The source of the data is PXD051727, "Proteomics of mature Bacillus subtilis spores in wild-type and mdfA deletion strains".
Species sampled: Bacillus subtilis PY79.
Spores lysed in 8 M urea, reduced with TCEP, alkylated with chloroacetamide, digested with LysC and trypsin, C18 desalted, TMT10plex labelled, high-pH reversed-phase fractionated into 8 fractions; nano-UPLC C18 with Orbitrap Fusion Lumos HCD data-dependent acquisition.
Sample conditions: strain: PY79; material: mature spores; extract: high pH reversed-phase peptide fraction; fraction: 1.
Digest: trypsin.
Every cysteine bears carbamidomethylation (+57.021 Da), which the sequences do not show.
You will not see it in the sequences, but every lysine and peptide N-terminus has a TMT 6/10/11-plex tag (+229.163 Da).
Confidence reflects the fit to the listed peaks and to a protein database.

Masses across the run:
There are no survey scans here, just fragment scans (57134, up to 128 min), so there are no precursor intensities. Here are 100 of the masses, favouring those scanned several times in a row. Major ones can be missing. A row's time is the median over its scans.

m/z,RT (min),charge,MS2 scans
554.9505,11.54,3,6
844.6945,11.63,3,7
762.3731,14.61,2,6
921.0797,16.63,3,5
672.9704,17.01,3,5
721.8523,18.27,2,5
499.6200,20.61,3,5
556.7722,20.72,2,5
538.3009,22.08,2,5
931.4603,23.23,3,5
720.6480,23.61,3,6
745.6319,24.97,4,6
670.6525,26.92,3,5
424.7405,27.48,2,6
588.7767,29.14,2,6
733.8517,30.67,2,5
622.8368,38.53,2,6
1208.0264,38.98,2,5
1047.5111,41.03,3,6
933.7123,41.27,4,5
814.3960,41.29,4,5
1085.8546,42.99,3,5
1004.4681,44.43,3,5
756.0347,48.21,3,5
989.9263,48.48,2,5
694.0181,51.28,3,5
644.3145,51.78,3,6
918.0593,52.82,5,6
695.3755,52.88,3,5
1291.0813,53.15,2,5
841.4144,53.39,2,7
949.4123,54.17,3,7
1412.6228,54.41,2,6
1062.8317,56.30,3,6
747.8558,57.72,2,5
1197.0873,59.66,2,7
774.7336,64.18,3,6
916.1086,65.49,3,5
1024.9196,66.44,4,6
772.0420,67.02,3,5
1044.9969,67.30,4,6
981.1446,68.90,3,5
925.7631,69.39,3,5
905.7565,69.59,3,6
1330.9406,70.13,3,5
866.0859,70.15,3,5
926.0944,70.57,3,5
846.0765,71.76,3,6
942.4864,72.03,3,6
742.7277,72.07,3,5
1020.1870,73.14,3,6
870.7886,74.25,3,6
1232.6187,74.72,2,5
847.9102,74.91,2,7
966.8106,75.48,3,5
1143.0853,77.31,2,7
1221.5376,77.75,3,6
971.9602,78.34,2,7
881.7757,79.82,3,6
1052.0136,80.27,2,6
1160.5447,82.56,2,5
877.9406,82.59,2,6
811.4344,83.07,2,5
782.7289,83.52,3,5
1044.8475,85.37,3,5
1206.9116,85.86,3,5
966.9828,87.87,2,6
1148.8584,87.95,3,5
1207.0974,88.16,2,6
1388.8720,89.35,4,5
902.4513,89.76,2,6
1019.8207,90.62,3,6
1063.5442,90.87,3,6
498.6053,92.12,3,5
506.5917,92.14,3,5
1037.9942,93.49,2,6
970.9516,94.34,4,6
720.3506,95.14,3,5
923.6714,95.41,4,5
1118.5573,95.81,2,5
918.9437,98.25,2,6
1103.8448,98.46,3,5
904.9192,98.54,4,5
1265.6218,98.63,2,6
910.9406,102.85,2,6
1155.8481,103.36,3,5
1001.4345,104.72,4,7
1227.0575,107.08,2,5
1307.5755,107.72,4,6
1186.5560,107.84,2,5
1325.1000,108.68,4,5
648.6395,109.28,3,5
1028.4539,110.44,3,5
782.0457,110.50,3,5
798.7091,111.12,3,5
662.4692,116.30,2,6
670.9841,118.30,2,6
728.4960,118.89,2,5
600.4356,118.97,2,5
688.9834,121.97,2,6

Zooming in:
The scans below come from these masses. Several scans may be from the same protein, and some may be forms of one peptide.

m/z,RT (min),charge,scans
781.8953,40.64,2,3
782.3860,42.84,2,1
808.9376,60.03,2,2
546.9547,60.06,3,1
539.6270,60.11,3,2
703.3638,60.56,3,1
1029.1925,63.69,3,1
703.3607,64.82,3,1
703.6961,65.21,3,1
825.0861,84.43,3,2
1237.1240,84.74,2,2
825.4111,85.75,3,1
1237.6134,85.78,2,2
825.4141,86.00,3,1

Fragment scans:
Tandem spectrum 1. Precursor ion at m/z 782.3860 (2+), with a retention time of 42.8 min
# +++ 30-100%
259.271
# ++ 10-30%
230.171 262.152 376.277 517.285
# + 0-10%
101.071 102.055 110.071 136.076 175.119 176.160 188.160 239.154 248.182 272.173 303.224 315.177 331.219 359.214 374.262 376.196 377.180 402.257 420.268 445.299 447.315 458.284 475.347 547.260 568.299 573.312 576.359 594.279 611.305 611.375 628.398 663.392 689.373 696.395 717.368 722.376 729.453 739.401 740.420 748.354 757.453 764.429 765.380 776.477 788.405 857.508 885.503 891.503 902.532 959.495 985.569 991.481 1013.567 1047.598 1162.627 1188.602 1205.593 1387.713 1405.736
Peak labels: 102.055 [immonium E]; 175.119 [y1]; 230.171 [intact tag]; 262.152 [y2]; 331.219 [a1]; 359.214 [b1]; 377.180 [y3]; 458.284 [b2]; 573.312 [b3]; 594.279 [y11-H2O 2+]; 689.373 [a5]; 717.368 [b5]; 959.495 [b7]; 991.481 [y9]
Suggested sequence: EVDGSIELDN[+0.9840]SR
Posterior probability: 70%
Lower-ranked matches: anything else (prob. 30%)

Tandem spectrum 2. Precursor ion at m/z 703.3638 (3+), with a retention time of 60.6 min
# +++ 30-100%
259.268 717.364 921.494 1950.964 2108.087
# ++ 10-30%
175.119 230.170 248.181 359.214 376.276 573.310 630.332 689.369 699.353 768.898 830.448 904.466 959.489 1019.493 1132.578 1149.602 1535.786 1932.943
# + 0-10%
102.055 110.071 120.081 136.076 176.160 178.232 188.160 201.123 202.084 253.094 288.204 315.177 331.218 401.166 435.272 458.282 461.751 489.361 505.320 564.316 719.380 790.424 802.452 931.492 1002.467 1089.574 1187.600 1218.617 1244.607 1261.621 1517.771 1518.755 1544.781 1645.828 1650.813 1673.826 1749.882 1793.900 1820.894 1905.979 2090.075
Peak labels: 102.055 [immonium E]; 120.081 [immonium F]; 175.119 [y1]; 201.123 [internal-SI]; 202.084 [internal-NS]; 230.170 [intact tag]; 288.204 [y2]; 331.218 [a1]; 359.214 [b1]; 435.272 [y3]; 458.282 [b2]; 564.316 [y4]; 573.310 [b3]; 630.332 [b4]; 689.369 [a5]; 699.353 [b5-H2O]; 717.364 [b5]; 790.424 [y6-NH3]; 802.452 [a6]; 830.448 [b6]; 904.466 [y7-NH3]; 921.494 [y7]; 931.492 [a7]; 959.489 [b7]; 1019.493 [y8-NH3]; 1132.578 [y9-NH3]; 1149.602 [y9]; 1187.600 [b9]; 1261.621 [y10-NH3]; 1517.771 [y13-H2O]; 1518.755 [y13-NH3]; 1535.786 [y13]; 1544.781 [b12]; 1645.828 [a13]; 1650.813 [y14]; 1673.826 [b13]; 1749.882 [y15]; 1820.894 [b14]; 2108.087 [parent]
Suggested sequence: EVDGSIELDNSREFLR
Posterior probability: 99%

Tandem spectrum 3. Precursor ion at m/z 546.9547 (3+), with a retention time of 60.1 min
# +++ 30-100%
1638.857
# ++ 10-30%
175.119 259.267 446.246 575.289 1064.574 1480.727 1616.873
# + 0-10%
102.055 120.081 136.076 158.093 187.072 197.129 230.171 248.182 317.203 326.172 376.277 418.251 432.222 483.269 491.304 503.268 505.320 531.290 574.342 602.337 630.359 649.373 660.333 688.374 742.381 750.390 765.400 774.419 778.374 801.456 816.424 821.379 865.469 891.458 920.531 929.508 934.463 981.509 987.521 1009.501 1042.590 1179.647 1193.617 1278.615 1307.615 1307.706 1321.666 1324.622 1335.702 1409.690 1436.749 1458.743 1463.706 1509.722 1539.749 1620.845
Peak labels: 102.055 [immonium E]; 158.093 [y1-NH3]; 175.119 [y1]; 230.171 [intact tag]; 317.203 [b1]; 418.251 [a2]; 432.222 [y3]; 446.246 [b2]; 531.290 [y4]; 575.289 [b3]; 630.359 [y5]; 688.374 [b4]; 801.456 [b5]; 821.379 [y7-NH3]; 934.463 [y8-NH3]; 981.509 [a7]; 1009.501 [b7]; 1064.574 [y9]; 1193.617 [y10]; 1307.706 [a10]; 1335.702 [b10]; 1638.857 [parent]
Suggested sequence: SEELIGEVVQER with a sodium ion in place of a proton (+21.982 Da) (unlocalised)
Posterior probability: 90%

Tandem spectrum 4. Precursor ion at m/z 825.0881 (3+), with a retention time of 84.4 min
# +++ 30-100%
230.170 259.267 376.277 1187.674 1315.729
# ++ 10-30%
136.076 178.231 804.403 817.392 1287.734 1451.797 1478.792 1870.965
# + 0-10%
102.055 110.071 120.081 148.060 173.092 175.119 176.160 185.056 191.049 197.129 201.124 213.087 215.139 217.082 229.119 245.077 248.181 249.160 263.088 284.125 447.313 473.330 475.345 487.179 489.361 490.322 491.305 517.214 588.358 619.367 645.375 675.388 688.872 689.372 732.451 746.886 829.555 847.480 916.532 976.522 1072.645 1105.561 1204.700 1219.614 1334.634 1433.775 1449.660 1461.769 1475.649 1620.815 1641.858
Peak labels: 102.055 [immonium E]; 136.076 [immonium Y]; 148.060 [y1]; 230.170 [intact tag]; 245.077 [y2-H2O]; 263.088 [y2]; 487.179 [internal-ENDQ]; 829.555 [b3]; 1072.645 [b5]; 1187.674 [b6]; 1287.734 [a7]; 1315.729 [b7]; 1461.769 [b8-NH3]; 1478.792 [b8]; 1641.858 [b9]
Suggested sequence: KIEENDQYYLDLLDDE
Posterior probability: 90%

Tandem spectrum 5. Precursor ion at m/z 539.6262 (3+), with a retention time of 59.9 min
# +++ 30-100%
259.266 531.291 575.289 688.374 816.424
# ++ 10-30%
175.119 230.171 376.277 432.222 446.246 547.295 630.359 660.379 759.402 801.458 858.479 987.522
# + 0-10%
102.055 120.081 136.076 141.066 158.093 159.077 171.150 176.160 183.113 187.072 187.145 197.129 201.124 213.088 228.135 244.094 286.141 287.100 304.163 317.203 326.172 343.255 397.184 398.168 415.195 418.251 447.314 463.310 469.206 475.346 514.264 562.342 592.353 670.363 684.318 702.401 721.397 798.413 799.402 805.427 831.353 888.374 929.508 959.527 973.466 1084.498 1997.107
Relative to scan 3, this peptide measures about 21.99 Da lighter. The peaks in common include that scan's b2, b3, b4, b5, y1, y3, y4 and y5. Shifted by that mass: that scan's b7 to 987.522.
Peak labels: 102.055 [immonium E]; 158.093 [y1-NH3]; 159.077 [internal-GE-CO]; 175.119 [y1]; 187.072 [internal-GE]; 228.135 [internal-VQ]; 230.171 [intact tag]; 286.141 [internal-GEV]; 304.163 [y2]; 317.203 [b1]; 415.195 [y3-NH3]; 418.251 [a2]; 432.222 [y3]; 446.246 [b2]; 514.264 [y4-NH3]; 531.291 [y4]; 547.295 [a3]; 575.289 [b3]; 630.359 [y5]; 660.379 [a4]; 670.363 [b4-H2O]; 688.374 [b4]; 759.402 [y6]; 798.413 [y7-H2O]; 799.402 [y7-NH3]; 801.458 [b5]; 816.424 [y7]; 858.479 [b6]; 929.508 [y8]; 959.527 [a7]; 987.522 [b7]
Suggested sequence: SEELIGEVVQER
Posterior probability: 99%

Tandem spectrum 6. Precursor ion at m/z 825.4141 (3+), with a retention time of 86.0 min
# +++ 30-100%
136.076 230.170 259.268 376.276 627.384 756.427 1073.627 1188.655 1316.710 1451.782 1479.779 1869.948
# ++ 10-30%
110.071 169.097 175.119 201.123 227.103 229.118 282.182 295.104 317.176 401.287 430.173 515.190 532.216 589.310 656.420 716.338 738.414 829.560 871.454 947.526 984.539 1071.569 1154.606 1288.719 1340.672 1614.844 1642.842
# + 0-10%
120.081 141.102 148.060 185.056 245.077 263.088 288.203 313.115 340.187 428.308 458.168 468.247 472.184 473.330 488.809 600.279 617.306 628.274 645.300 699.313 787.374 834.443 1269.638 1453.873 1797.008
Against scan 4, this peptide measures about 0.98 Da heavier. Recurring here: scan 4's b3, y1 and y2. Shifted by that mass: that scan's b5 to 1073.627, b6 to 1188.655, b7 to 1316.710, b8 to 1479.779, b9 to 1642.842.
Peak labels: 136.076 [immonium Y]; 148.060 [y1]; 230.170 [intact tag]; 245.077 [y2-H2O]; 263.088 [y2]; 829.560 [b3]; 1073.627 [b5]; 1188.655 [b6]; 1288.719 [a7]; 1316.710 [b7]; 1451.782 [a8]; 1479.779 [b8]; 1614.844 [a9]; 1642.842 [b9]
Suggested sequence: KIEEN[+0.9840]DQYYLDLLDDE
Posterior probability: 98%

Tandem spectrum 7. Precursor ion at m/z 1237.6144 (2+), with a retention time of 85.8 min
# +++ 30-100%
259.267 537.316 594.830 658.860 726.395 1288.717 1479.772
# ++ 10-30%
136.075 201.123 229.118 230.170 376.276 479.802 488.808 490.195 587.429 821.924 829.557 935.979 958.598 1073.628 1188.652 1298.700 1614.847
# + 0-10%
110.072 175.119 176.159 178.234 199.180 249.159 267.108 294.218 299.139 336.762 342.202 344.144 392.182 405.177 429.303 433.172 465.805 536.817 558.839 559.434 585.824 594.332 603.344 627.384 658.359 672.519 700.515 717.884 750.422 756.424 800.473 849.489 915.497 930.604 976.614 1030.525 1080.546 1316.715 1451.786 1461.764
Same neutral mass as scan 6, at another charge and at about the same time. Recurring here: scan 6's b3, b5, b6, b7 and b8.
Peak labels: 136.075 [immonium Y]; 230.170 [intact tag]; 342.202 [internal-LDL]; 344.144 [internal-LDD]; 392.182 [internal-YLD]; 559.434 [a1]; 587.429 [b1]; 672.519 [a2]; 700.515 [b2]; 821.924 [b9 2+]; 829.557 [b3]; 930.604 [a4]; 935.979 [b11 2+]; 958.598 [b4]; 1073.628 [b5]; 1188.652 [b6]; 1288.717 [a7]; 1298.700 [b7-H2O]; 1316.715 [b7]; 1451.786 [a8]; 1461.764 [b8-H2O]; 1479.772 [b8]
Suggested sequence: KIEEN[+0.9840]DQYYLDLLDDE
Posterior probability: 99%

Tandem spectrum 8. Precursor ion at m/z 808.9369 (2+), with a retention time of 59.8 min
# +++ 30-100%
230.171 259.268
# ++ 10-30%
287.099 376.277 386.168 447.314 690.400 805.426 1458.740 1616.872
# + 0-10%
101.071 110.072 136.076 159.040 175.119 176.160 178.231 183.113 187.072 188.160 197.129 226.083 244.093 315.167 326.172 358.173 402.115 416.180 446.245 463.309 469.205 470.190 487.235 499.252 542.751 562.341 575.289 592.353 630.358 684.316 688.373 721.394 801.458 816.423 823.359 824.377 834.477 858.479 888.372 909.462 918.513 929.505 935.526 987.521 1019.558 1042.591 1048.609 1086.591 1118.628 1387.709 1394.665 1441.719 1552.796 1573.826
The same neutral mass as scan 5, in a different charge state and at about the same time. Recurring here: that scan's b4, b5, b6, b7, y1, y5, y7 and y8.
Peak labels: 101.071 [immonium Q]; 175.119 [y1]; 230.171 [intact tag]; 446.245 [b2]; 575.289 [b3]; 630.358 [y5]; 688.373 [b4]; 801.458 [b5]; 816.423 [y7]; 858.479 [b6]; 929.505 [y8]; 987.521 [b7]; 1042.591 [y9]; 1086.591 [b8]; 1616.872 [parent]
Suggested sequence: SEELIGEVVQER
Posterior probability: 90%

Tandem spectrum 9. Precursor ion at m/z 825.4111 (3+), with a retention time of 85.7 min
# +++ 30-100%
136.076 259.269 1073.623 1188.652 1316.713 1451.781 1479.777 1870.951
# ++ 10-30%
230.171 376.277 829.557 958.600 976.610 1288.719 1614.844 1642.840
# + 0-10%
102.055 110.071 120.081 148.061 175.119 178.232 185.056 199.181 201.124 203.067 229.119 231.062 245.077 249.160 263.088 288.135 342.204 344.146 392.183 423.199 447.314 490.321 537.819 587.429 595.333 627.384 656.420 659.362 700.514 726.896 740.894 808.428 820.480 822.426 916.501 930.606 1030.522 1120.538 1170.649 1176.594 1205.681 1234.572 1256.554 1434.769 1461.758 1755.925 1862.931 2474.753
The same neutral mass as scan 7, in a different charge state and at about the same time. The peaks in common include scan 7's b1, b2, b3, b4, b5, b6, b7 and b8.
Peak labels: 102.055 [immonium E]; 136.076 [immonium Y]; 148.061 [y1]; 201.124 [internal-LD-CO]; 203.067 [internal-N[+0.9840]D-CO]; 229.119 [internal-LD]; 230.171 [intact tag]; 231.062 [internal-N[+0.9840]D]; 245.077 [y2-H2O]; 263.088 [y2]; 342.204 [internal-LDL]; 344.146 [internal-LDD]; 392.183 [internal-YLD]; 587.429 [b1]; 700.514 [b2]; 829.557 [b3]; 930.606 [a4]; 958.600 [b4]; 1073.623 [b5]; 1170.649 [b6-H2O]; 1188.652 [b6]; 1288.719 [a7]; 1316.713 [b7]; 1451.781 [a8]; 1461.758 [b8-H2O]; 1479.777 [b8]; 1614.844 [a9]; 1642.840 [b9]; 1755.925 [b10]; 1870.951 [b11]
Suggested sequence: KIEEN[+0.9840]DQYYLDLLDDE
Posterior probability: 99%

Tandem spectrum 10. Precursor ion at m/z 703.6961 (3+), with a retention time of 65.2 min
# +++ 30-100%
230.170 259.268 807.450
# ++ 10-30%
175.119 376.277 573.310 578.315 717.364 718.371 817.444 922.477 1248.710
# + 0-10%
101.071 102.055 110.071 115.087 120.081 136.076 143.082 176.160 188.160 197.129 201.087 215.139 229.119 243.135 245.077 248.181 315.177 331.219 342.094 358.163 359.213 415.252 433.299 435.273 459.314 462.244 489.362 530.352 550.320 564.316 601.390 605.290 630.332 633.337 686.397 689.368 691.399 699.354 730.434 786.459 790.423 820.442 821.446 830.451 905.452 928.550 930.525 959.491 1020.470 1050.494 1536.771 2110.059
Compared with scan 2, this peptide measures about 1.00 Da heavier. Shared peaks include that scan's b3, b4, b5, b6, b7, y1, y3 and y4. Moved by the same mass: that scan's y7 to 922.477, y13 to 1536.771.
Peak labels: 102.055 [immonium E]; 120.081 [immonium F]; 175.119 [y1]; 230.170 [intact tag]; 331.219 [a1]; 358.163 [internal-ELD]; 359.213 [b1]; 435.273 [y3]; 564.316 [y4]; 573.310 [b3]; 630.332 [b4]; 689.368 [a5]; 699.354 [b5-H2O]; 717.364 [b5]; 790.423 [y6-NH3]; 807.450 [y6]; 830.451 [b6]; 905.452 [y7-NH3]; 922.477 [y7]; 959.491 [b7]; 1020.470 [y8-NH3]; 1536.771 [y13]
Suggested sequence: EVDGSIELDN[+0.9840]SREFLR
Posterior probability: 99%

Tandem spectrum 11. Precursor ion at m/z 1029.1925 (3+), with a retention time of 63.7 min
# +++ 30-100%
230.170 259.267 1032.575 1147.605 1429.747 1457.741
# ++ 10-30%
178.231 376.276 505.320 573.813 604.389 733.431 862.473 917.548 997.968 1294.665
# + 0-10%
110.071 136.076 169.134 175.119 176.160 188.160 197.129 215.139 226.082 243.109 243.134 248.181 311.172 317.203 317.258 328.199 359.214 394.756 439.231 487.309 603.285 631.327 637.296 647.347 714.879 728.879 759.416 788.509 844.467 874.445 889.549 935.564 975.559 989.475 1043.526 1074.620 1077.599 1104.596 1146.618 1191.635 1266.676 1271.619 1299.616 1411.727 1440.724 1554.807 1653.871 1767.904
Peak labels: 136.076 [immonium Y]; 230.170 [intact tag]; 311.172 [internal-PVN]; 317.203 [b1]; 376.276 [y1]; 394.756 [b3 2+]; 439.231 [internal-PVNQ]; 487.309 [y2-H2O]; 505.320 [y2]; 573.813 [b6 2+]; 604.389 [y3]; 647.347 [b7 2+]; 728.879 [b8 2+]; 733.431 [y4]; 788.509 [b3]; 844.467 [y5-H2O]; 862.473 [y5]; 889.549 [a4]; 917.548 [b4]; 975.559 [y6]; 1104.596 [y7]; 1146.618 [b6]; 1191.635 [y8]
Suggested sequence: SNKENDFYPVNQSEIEEVEK
Posterior probability: 90%

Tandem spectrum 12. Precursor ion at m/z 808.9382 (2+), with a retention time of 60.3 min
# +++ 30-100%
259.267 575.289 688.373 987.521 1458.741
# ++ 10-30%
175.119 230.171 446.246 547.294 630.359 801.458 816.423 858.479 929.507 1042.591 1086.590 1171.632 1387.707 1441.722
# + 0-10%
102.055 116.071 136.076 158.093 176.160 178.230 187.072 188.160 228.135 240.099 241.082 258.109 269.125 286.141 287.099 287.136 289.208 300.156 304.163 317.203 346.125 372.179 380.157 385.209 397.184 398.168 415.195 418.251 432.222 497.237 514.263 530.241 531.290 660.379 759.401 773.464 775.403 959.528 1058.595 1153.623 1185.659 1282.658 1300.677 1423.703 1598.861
Same precursor as scan 8. The peaks in common include that scan's b6, b7, b8, y1, y5, y7, y8 and y9.
Peak labels: 102.055 [immonium E]; 158.093 [y1-NH3]; 175.119 [y1]; 187.072 [internal-GE]; 228.135 [internal-VQ]; 230.171 [intact tag]; 240.099 [internal-QE-H2O]; 258.109 [internal-QE]; 286.141 [internal-GEV]; 287.136 [y2-NH3]; 289.208 [a1]; 300.156 [internal-IGE]; 304.163 [y2]; 317.203 [b1]; 372.179 [internal-EEL]; 385.209 [internal-GEVV]; 415.195 [y3-NH3]; 418.251 [a2]; 432.222 [y3]; 446.246 [b2]; 514.263 [y4-NH3]; 531.290 [y4]; 547.294 [a3]; 575.289 [b3]; 630.359 [y5]; 660.379 [a4]; 688.373 [b4]; 759.401 [y6]; 773.464 [a5]; 801.458 [b5]; 816.423 [y7]; 858.479 [b6]; 929.507 [y8]; 959.528 [a7]; 987.521 [b7]; 1042.591 [y9]; 1058.595 [a8]; 1086.590 [b8]; 1153.623 [y10-H2O]; 1171.632 [y10]; 1185.659 [b9]; 1282.658 [y11-H2O]; 1300.677 [y11]
Suggested sequence: SEELIGEVVQER
Posterior probability: 99%

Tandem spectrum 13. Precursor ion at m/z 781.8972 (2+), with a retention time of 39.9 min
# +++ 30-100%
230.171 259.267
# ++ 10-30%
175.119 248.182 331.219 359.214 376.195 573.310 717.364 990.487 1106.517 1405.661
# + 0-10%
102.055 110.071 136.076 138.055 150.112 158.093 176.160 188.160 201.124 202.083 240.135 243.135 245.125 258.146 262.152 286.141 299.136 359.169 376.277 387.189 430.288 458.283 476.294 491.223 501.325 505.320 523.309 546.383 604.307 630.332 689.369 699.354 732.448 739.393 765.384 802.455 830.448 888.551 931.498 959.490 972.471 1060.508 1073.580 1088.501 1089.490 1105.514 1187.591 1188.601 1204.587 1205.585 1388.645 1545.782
Against scan 2, this peptide measures about 545.29 Da lighter. Recurring here: scan 2's b1, b2, b3, b4, b5, b6, b7 and y1. Moved by the same mass: that scan's y7 to 376.195 (y3 here), y9 to 604.307 (y5 here), y13 to 990.487 (y9 here), y14 to 1105.514 (y10 here), y15 to 1204.587 (y11 here).
Peak labels: 102.055 [immonium E]; 158.093 [y1-NH3]; 175.119 [y1]; 201.124 [internal-SI]; 202.083 [internal-NS]; 230.171 [intact tag]; 240.135 [internal-GSI-H2O]; 243.135 [internal-IE]; 245.125 [y2-NH3]; 258.146 [internal-GSI]; 262.152 [y2]; 331.219 [a1]; 359.169 [y3-NH3]; 359.214 [b1]; 376.195 [y3]; 387.189 [internal-GSIE]; 430.288 [a2]; 458.283 [b2]; 491.223 [y4]; 573.310 [b3]; 604.307 [y5]; 630.332 [b4]; 689.369 [a5]; 699.354 [b5-H2O]; 717.364 [b5]; 802.455 [a6]; 830.448 [b6]; 931.498 [a7]; 959.490 [b7]; 972.471 [y9-H2O]; 990.487 [y9]; 1105.514 [y10]; 1204.587 [y11]
Suggested sequence: EVDGSIELDNSR
Posterior probability: 99%

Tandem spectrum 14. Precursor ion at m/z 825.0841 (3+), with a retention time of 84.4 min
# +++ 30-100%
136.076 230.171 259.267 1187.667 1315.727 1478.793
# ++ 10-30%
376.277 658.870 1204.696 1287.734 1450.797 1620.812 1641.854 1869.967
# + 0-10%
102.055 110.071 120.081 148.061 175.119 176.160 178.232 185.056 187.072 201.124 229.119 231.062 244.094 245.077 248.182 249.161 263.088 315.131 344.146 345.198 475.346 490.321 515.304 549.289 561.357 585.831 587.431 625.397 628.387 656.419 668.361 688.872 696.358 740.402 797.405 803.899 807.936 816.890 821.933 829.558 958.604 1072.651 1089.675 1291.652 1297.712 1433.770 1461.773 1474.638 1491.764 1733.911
Same precursor as scan 4 and at about the same time. Shared peaks include scan 4's b3, b5, b6, b7, b8, b9, y1 and y2.
Peak labels: 102.055 [immonium E]; 136.076 [immonium Y]; 148.061 [y1]; 201.124 [internal-LD-CO]; 229.119 [internal-LD]; 230.171 [intact tag]; 231.062 [internal-DD]; 244.094 [internal-EN]; 245.077 [y2-H2O]; 263.088 [y2]; 344.146 [internal-LDD]; 585.831 [b6-NH3 2+]; 587.431 [b1]; 829.558 [b3]; 958.604 [b4]; 1072.651 [b5]; 1187.667 [b6]; 1287.734 [a7]; 1297.712 [b7-H2O]; 1315.727 [b7]; 1450.797 [a8]; 1461.773 [b8-NH3]; 1478.793 [b8]; 1641.854 [b9]; 1869.967 [b11]
Suggested sequence: KIEENDQYYLDLLDDE
Posterior probability: 99%

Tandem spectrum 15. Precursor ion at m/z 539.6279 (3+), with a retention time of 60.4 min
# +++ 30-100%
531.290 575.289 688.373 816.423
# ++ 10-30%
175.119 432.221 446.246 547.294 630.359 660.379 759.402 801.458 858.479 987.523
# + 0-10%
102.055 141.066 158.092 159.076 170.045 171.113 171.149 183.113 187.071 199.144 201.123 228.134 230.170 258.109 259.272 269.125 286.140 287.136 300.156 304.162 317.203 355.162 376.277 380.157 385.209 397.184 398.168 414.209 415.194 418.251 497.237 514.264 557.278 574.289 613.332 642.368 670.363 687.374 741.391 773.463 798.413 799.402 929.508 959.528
The same neutral mass as scan 12, at another charge and at about the same time. The peaks in common include that scan's y1, y2, y3, y4, y5, y6, y7 and y8.
Peak labels: 102.055 [immonium E]; 158.092 [y1-NH3]; 159.076 [internal-GE-CO]; 171.113 [internal-IG]; 171.149 [internal-VV-CO]; 175.119 [y1]; 187.071 [internal-GE]; 199.144 [internal-VV]; 228.134 [internal-VQ]; 230.170 [intact tag]; 258.109 [internal-QE]; 286.140 [internal-GEV]; 287.136 [y2-NH3]; 300.156 [internal-IGE]; 304.162 [y2]; 317.203 [b1]; 385.209 [internal-GEVV]; 414.209 [y3-H2O]; 415.194 [y3-NH3]; 418.251 [a2]; 432.221 [y3]; 446.246 [b2]; 514.264 [y4-NH3]; 531.290 [y4]; 547.294 [a3]; 557.278 [b3-H2O]; 575.289 [b3]; 613.332 [y5-NH3]; 630.359 [y5]; 660.379 [a4]; 670.363 [b4-H2O]; 688.373 [b4]; 741.391 [y6-H2O]; 759.402 [y6]; 773.463 [a5]; 798.413 [y7-H2O]; 799.402 [y7-NH3]; 801.458 [b5]; 816.423 [y7]; 858.479 [b6]; 929.508 [y8]; 959.528 [a7]; 987.523 [b7]
Suggested sequence: SEELIGEVVQER
Posterior probability: 99%

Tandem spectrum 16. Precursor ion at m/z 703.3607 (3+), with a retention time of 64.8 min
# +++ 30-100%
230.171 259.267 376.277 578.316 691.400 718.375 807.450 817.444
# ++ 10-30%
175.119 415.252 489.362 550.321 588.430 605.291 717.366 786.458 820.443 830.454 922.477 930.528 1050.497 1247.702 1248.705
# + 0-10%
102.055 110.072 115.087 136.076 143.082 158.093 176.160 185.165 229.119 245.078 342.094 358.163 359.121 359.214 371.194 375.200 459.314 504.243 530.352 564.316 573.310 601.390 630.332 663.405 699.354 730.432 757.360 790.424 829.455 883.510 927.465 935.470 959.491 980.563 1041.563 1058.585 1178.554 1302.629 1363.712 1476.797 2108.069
Same precursor as scan 2, but 4 min later. Recurring here: that scan's b1, b3, b4, b5, b6, b7, y1 and y4.
Peak labels: 102.055 [immonium E]; 158.093 [y1-NH3]; 175.119 [y1]; 230.171 [intact tag]; 359.214 [b1]; 564.316 [y4]; 573.310 [b3]; 630.332 [b4]; 699.354 [b5-H2O]; 717.366 [b5]; 790.424 [y6-NH3]; 807.450 [y6]; 830.454 [b6]; 959.491 [b7]
Suggested sequence: EVDGSIELDNSREFLR
Posterior probability: 80%
Lower-ranked matches: EVDGSIELNDSREFLR (prob. 10%)
Two adjacent residues could be the other way round.
Apparently also in the isolation window: GAGYIENDQLVLTEAER (3+, m/z 703.03): 375.200 [y3]; 415.252 [b3]; 504.243 [y4]; 578.316 [b4]; 605.291 [y5]; 691.400 [b5]; 718.375 [y6]; 817.444 [y7]; 820.443 [b6]; 930.528 [y8]; 1058.585 [y9]

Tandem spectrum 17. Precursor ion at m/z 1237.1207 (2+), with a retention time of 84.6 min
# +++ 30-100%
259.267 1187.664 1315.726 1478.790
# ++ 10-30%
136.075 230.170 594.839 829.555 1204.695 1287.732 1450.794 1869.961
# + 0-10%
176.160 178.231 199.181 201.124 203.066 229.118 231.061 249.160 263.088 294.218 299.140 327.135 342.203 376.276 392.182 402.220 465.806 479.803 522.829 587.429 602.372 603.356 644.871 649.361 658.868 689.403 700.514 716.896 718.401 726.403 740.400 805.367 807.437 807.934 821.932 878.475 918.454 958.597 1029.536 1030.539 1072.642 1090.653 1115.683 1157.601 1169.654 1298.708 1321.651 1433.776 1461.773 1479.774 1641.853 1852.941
Same neutral mass as scan 14, at another charge and at about the same time. The peaks in common include scan 14's b4, b5, b6, b7, b8, b9, b11 and y2.
Peak labels: 136.075 [immonium Y]; 201.124 [internal-LD-CO]; 203.066 [internal-DD-CO]; 229.118 [internal-LD]; 230.170 [intact tag]; 231.061 [internal-DD]; 263.088 [y2]; 299.140 [internal-YY-CO]; 327.135 [internal-YY]; 342.203 [internal-LDL]; 392.182 [internal-YLD]; 587.429 [b1]; 700.514 [b2]; 829.555 [b3]; 958.597 [b4]; 1072.642 [b5]; 1169.654 [b6-H2O]; 1187.664 [b6]; 1287.732 [a7]; 1298.708 [b7-NH3]; 1315.726 [b7]; 1450.794 [a8]; 1461.773 [b8-NH3]; 1478.790 [b8]; 1641.853 [b9]; 1852.941 [b11-NH3]; 1869.961 [b11]
Suggested sequence: KIEENDQYYLDLLDDE
Posterior probability: 99%

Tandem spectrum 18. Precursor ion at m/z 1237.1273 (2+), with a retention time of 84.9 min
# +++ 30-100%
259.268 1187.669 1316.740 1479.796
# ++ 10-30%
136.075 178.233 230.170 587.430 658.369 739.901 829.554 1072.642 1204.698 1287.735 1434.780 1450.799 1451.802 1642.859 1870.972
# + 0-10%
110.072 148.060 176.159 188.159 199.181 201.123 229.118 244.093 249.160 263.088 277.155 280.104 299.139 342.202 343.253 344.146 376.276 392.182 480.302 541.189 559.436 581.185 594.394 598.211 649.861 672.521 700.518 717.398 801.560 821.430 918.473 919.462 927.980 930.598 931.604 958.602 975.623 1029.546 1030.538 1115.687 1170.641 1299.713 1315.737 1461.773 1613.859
The same neutral mass as scan 4, in a different charge state and at about the same time. Recurring here: scan 4's b3, b5, b6, b7, y1 and y2.
Peak labels: 136.075 [immonium Y]; 148.060 [y1]; 230.170 [intact tag]; 263.088 [y2]; 342.202 [internal-LDL]; 344.146 [internal-LDD]; 392.182 [internal-YLD]; 559.436 [a1]; 587.430 [b1]; 672.521 [a2]; 700.518 [b2]; 739.901 [b8 2+]; 801.560 [a3]; 821.430 [b9 2+]; 829.554 [b3]; 930.598 [a4]; 958.602 [b4]; 1072.642 [b5]; 1170.641 [b6-NH3]; 1187.669 [b6]; 1287.735 [a7]; 1315.737 [b7]; 1461.773 [b8-NH3]
Suggested sequence: KIEENDQYYLDLLDDE
Posterior probability: 99%

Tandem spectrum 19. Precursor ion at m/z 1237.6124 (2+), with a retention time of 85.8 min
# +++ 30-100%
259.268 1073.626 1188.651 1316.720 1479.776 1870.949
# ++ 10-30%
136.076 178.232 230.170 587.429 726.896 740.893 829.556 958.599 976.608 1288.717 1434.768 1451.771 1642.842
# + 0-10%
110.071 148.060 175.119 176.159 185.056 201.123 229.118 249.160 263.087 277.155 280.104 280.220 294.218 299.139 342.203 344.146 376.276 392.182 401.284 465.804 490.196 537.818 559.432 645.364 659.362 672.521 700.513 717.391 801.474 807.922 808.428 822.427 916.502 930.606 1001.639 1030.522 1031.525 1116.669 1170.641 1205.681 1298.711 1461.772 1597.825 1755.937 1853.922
Same neutral mass as scan 9, in a different charge state and at about the same time. The peaks in common include scan 9's b6, b7, b8, b9, b10, b11, y1 and y2.
Peak labels: 136.076 [immonium Y]; 148.060 [y1]; 201.123 [internal-LD-CO]; 229.118 [internal-LD]; 230.170 [intact tag]; 249.160 [internal-YL-CO]; 263.087 [y2]; 277.155 [internal-YL]; 342.203 [internal-LDL]; 344.146 [internal-LDD]; 392.182 [internal-YLD]; 559.432 [a1]; 587.429 [b1]; 672.521 [a2]; 700.513 [b2]; 829.556 [b3]; 930.606 [a4]; 958.599 [b4]; 1073.626 [b5]; 1170.641 [b6-H2O]; 1188.651 [b6]; 1288.717 [a7]; 1298.711 [b7-H2O]; 1316.720 [b7]; 1451.771 [a8]; 1461.772 [b8-H2O]; 1479.776 [b8]; 1642.842 [b9]; 1755.937 [b10]; 1853.922 [b11-NH3]; 1870.949 [b11]
Suggested sequence: KIEEN[+0.9840]DQYYLDLLDDE
Posterior probability: 99%

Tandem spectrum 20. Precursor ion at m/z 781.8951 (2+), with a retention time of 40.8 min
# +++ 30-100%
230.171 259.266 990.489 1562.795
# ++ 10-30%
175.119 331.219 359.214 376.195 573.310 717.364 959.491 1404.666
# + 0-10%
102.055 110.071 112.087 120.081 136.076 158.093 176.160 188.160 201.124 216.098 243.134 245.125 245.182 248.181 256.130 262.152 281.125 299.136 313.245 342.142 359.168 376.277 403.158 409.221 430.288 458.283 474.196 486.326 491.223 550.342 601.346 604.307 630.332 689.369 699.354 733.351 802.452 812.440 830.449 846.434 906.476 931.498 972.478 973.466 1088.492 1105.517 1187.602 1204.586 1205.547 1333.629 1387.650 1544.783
Same precursor as scan 13. Shared peaks include scan 13's y1, y2, y3, y4, y5, y9, y10 and y11.
Peak labels: 102.055 [immonium E]; 112.087 [immonium R-NH3]; 158.093 [y1-NH3]; 175.119 [y1]; 201.124 [internal-SI]; 230.171 [intact tag]; 243.134 [internal-IE]; 245.125 [y2-NH3]; 262.152 [y2]; 331.219 [a1]; 359.168 [y3-NH3]; 359.214 [b1]; 376.195 [y3]; 430.288 [a2]; 458.283 [b2]; 474.196 [y4-NH3]; 491.223 [y4]; 573.310 [b3]; 604.307 [y5]; 630.332 [b4]; 689.369 [a5]; 699.354 [b5-H2O]; 717.364 [b5]; 733.351 [y6]; 802.452 [a6]; 812.440 [b6-H2O]; 830.449 [b6]; 846.434 [y7]; 931.498 [a7]; 959.491 [b7]; 972.478 [y9-H2O]; 973.466 [y9-NH3]; 990.489 [y9]; 1088.492 [y10-NH3]; 1105.517 [y10]; 1187.602 [b9]; 1204.586 [y11]; 1562.795 [parent]
Suggested sequence: EVDGSIELDNSR
Posterior probability: 99%

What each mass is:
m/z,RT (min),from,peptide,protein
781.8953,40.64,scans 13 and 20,EVDGSIELDNSR,yccK
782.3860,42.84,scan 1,EVDGSIELDN[+0.9840]SR (uncertain),"yccK, if the peptide is right"
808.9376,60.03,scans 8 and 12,SEELIGEVVQER,yccK
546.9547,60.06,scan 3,SEELIGEVVQER + a sodium ion in place of a proton (+21.982 Da) (site open),yccK
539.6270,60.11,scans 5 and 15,SEELIGEVVQER,yccK
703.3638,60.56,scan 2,EVDGSIELDNSREFLR,yccK
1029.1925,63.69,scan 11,SNKENDFYPVNQSEIEEVEK,yxxD
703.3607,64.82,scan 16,EVDGSIELDNSREFLR (uncertain),"yccK, if the peptide is right"
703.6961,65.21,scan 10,EVDGSIELDN[+0.9840]SREFLR,yccK
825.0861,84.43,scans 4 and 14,KIEENDQYYLDLLDDE,yxxD
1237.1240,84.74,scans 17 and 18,KIEENDQYYLDLLDDE,yxxD
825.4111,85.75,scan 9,KIEEN[+0.9840]DQYYLDLLDDE,yxxD
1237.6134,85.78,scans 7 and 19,KIEEN[+0.9840]DQYYLDLLDDE,yxxD
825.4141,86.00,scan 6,KIEEN[+0.9840]DQYYLDLLDDE,yxxD

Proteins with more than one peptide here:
- Scans 2, 3, 5, 8, 10, 12, 13, 15 and 20: 3 peptides of Uncharacterized oxidoreductase YccK (yccK, P46905). These scans cover residues 64-75 and 91-106 of its 310 residues. Scans 1 and 16 may belong here too.
- Scans 4, 6, 7, 9, 11, 14, 17, 18 and 19: 2 peptides of Immunity protein YxxD (yxxD, P40737). These scans cover residues 8-27 and 132-147 of its 147 residues.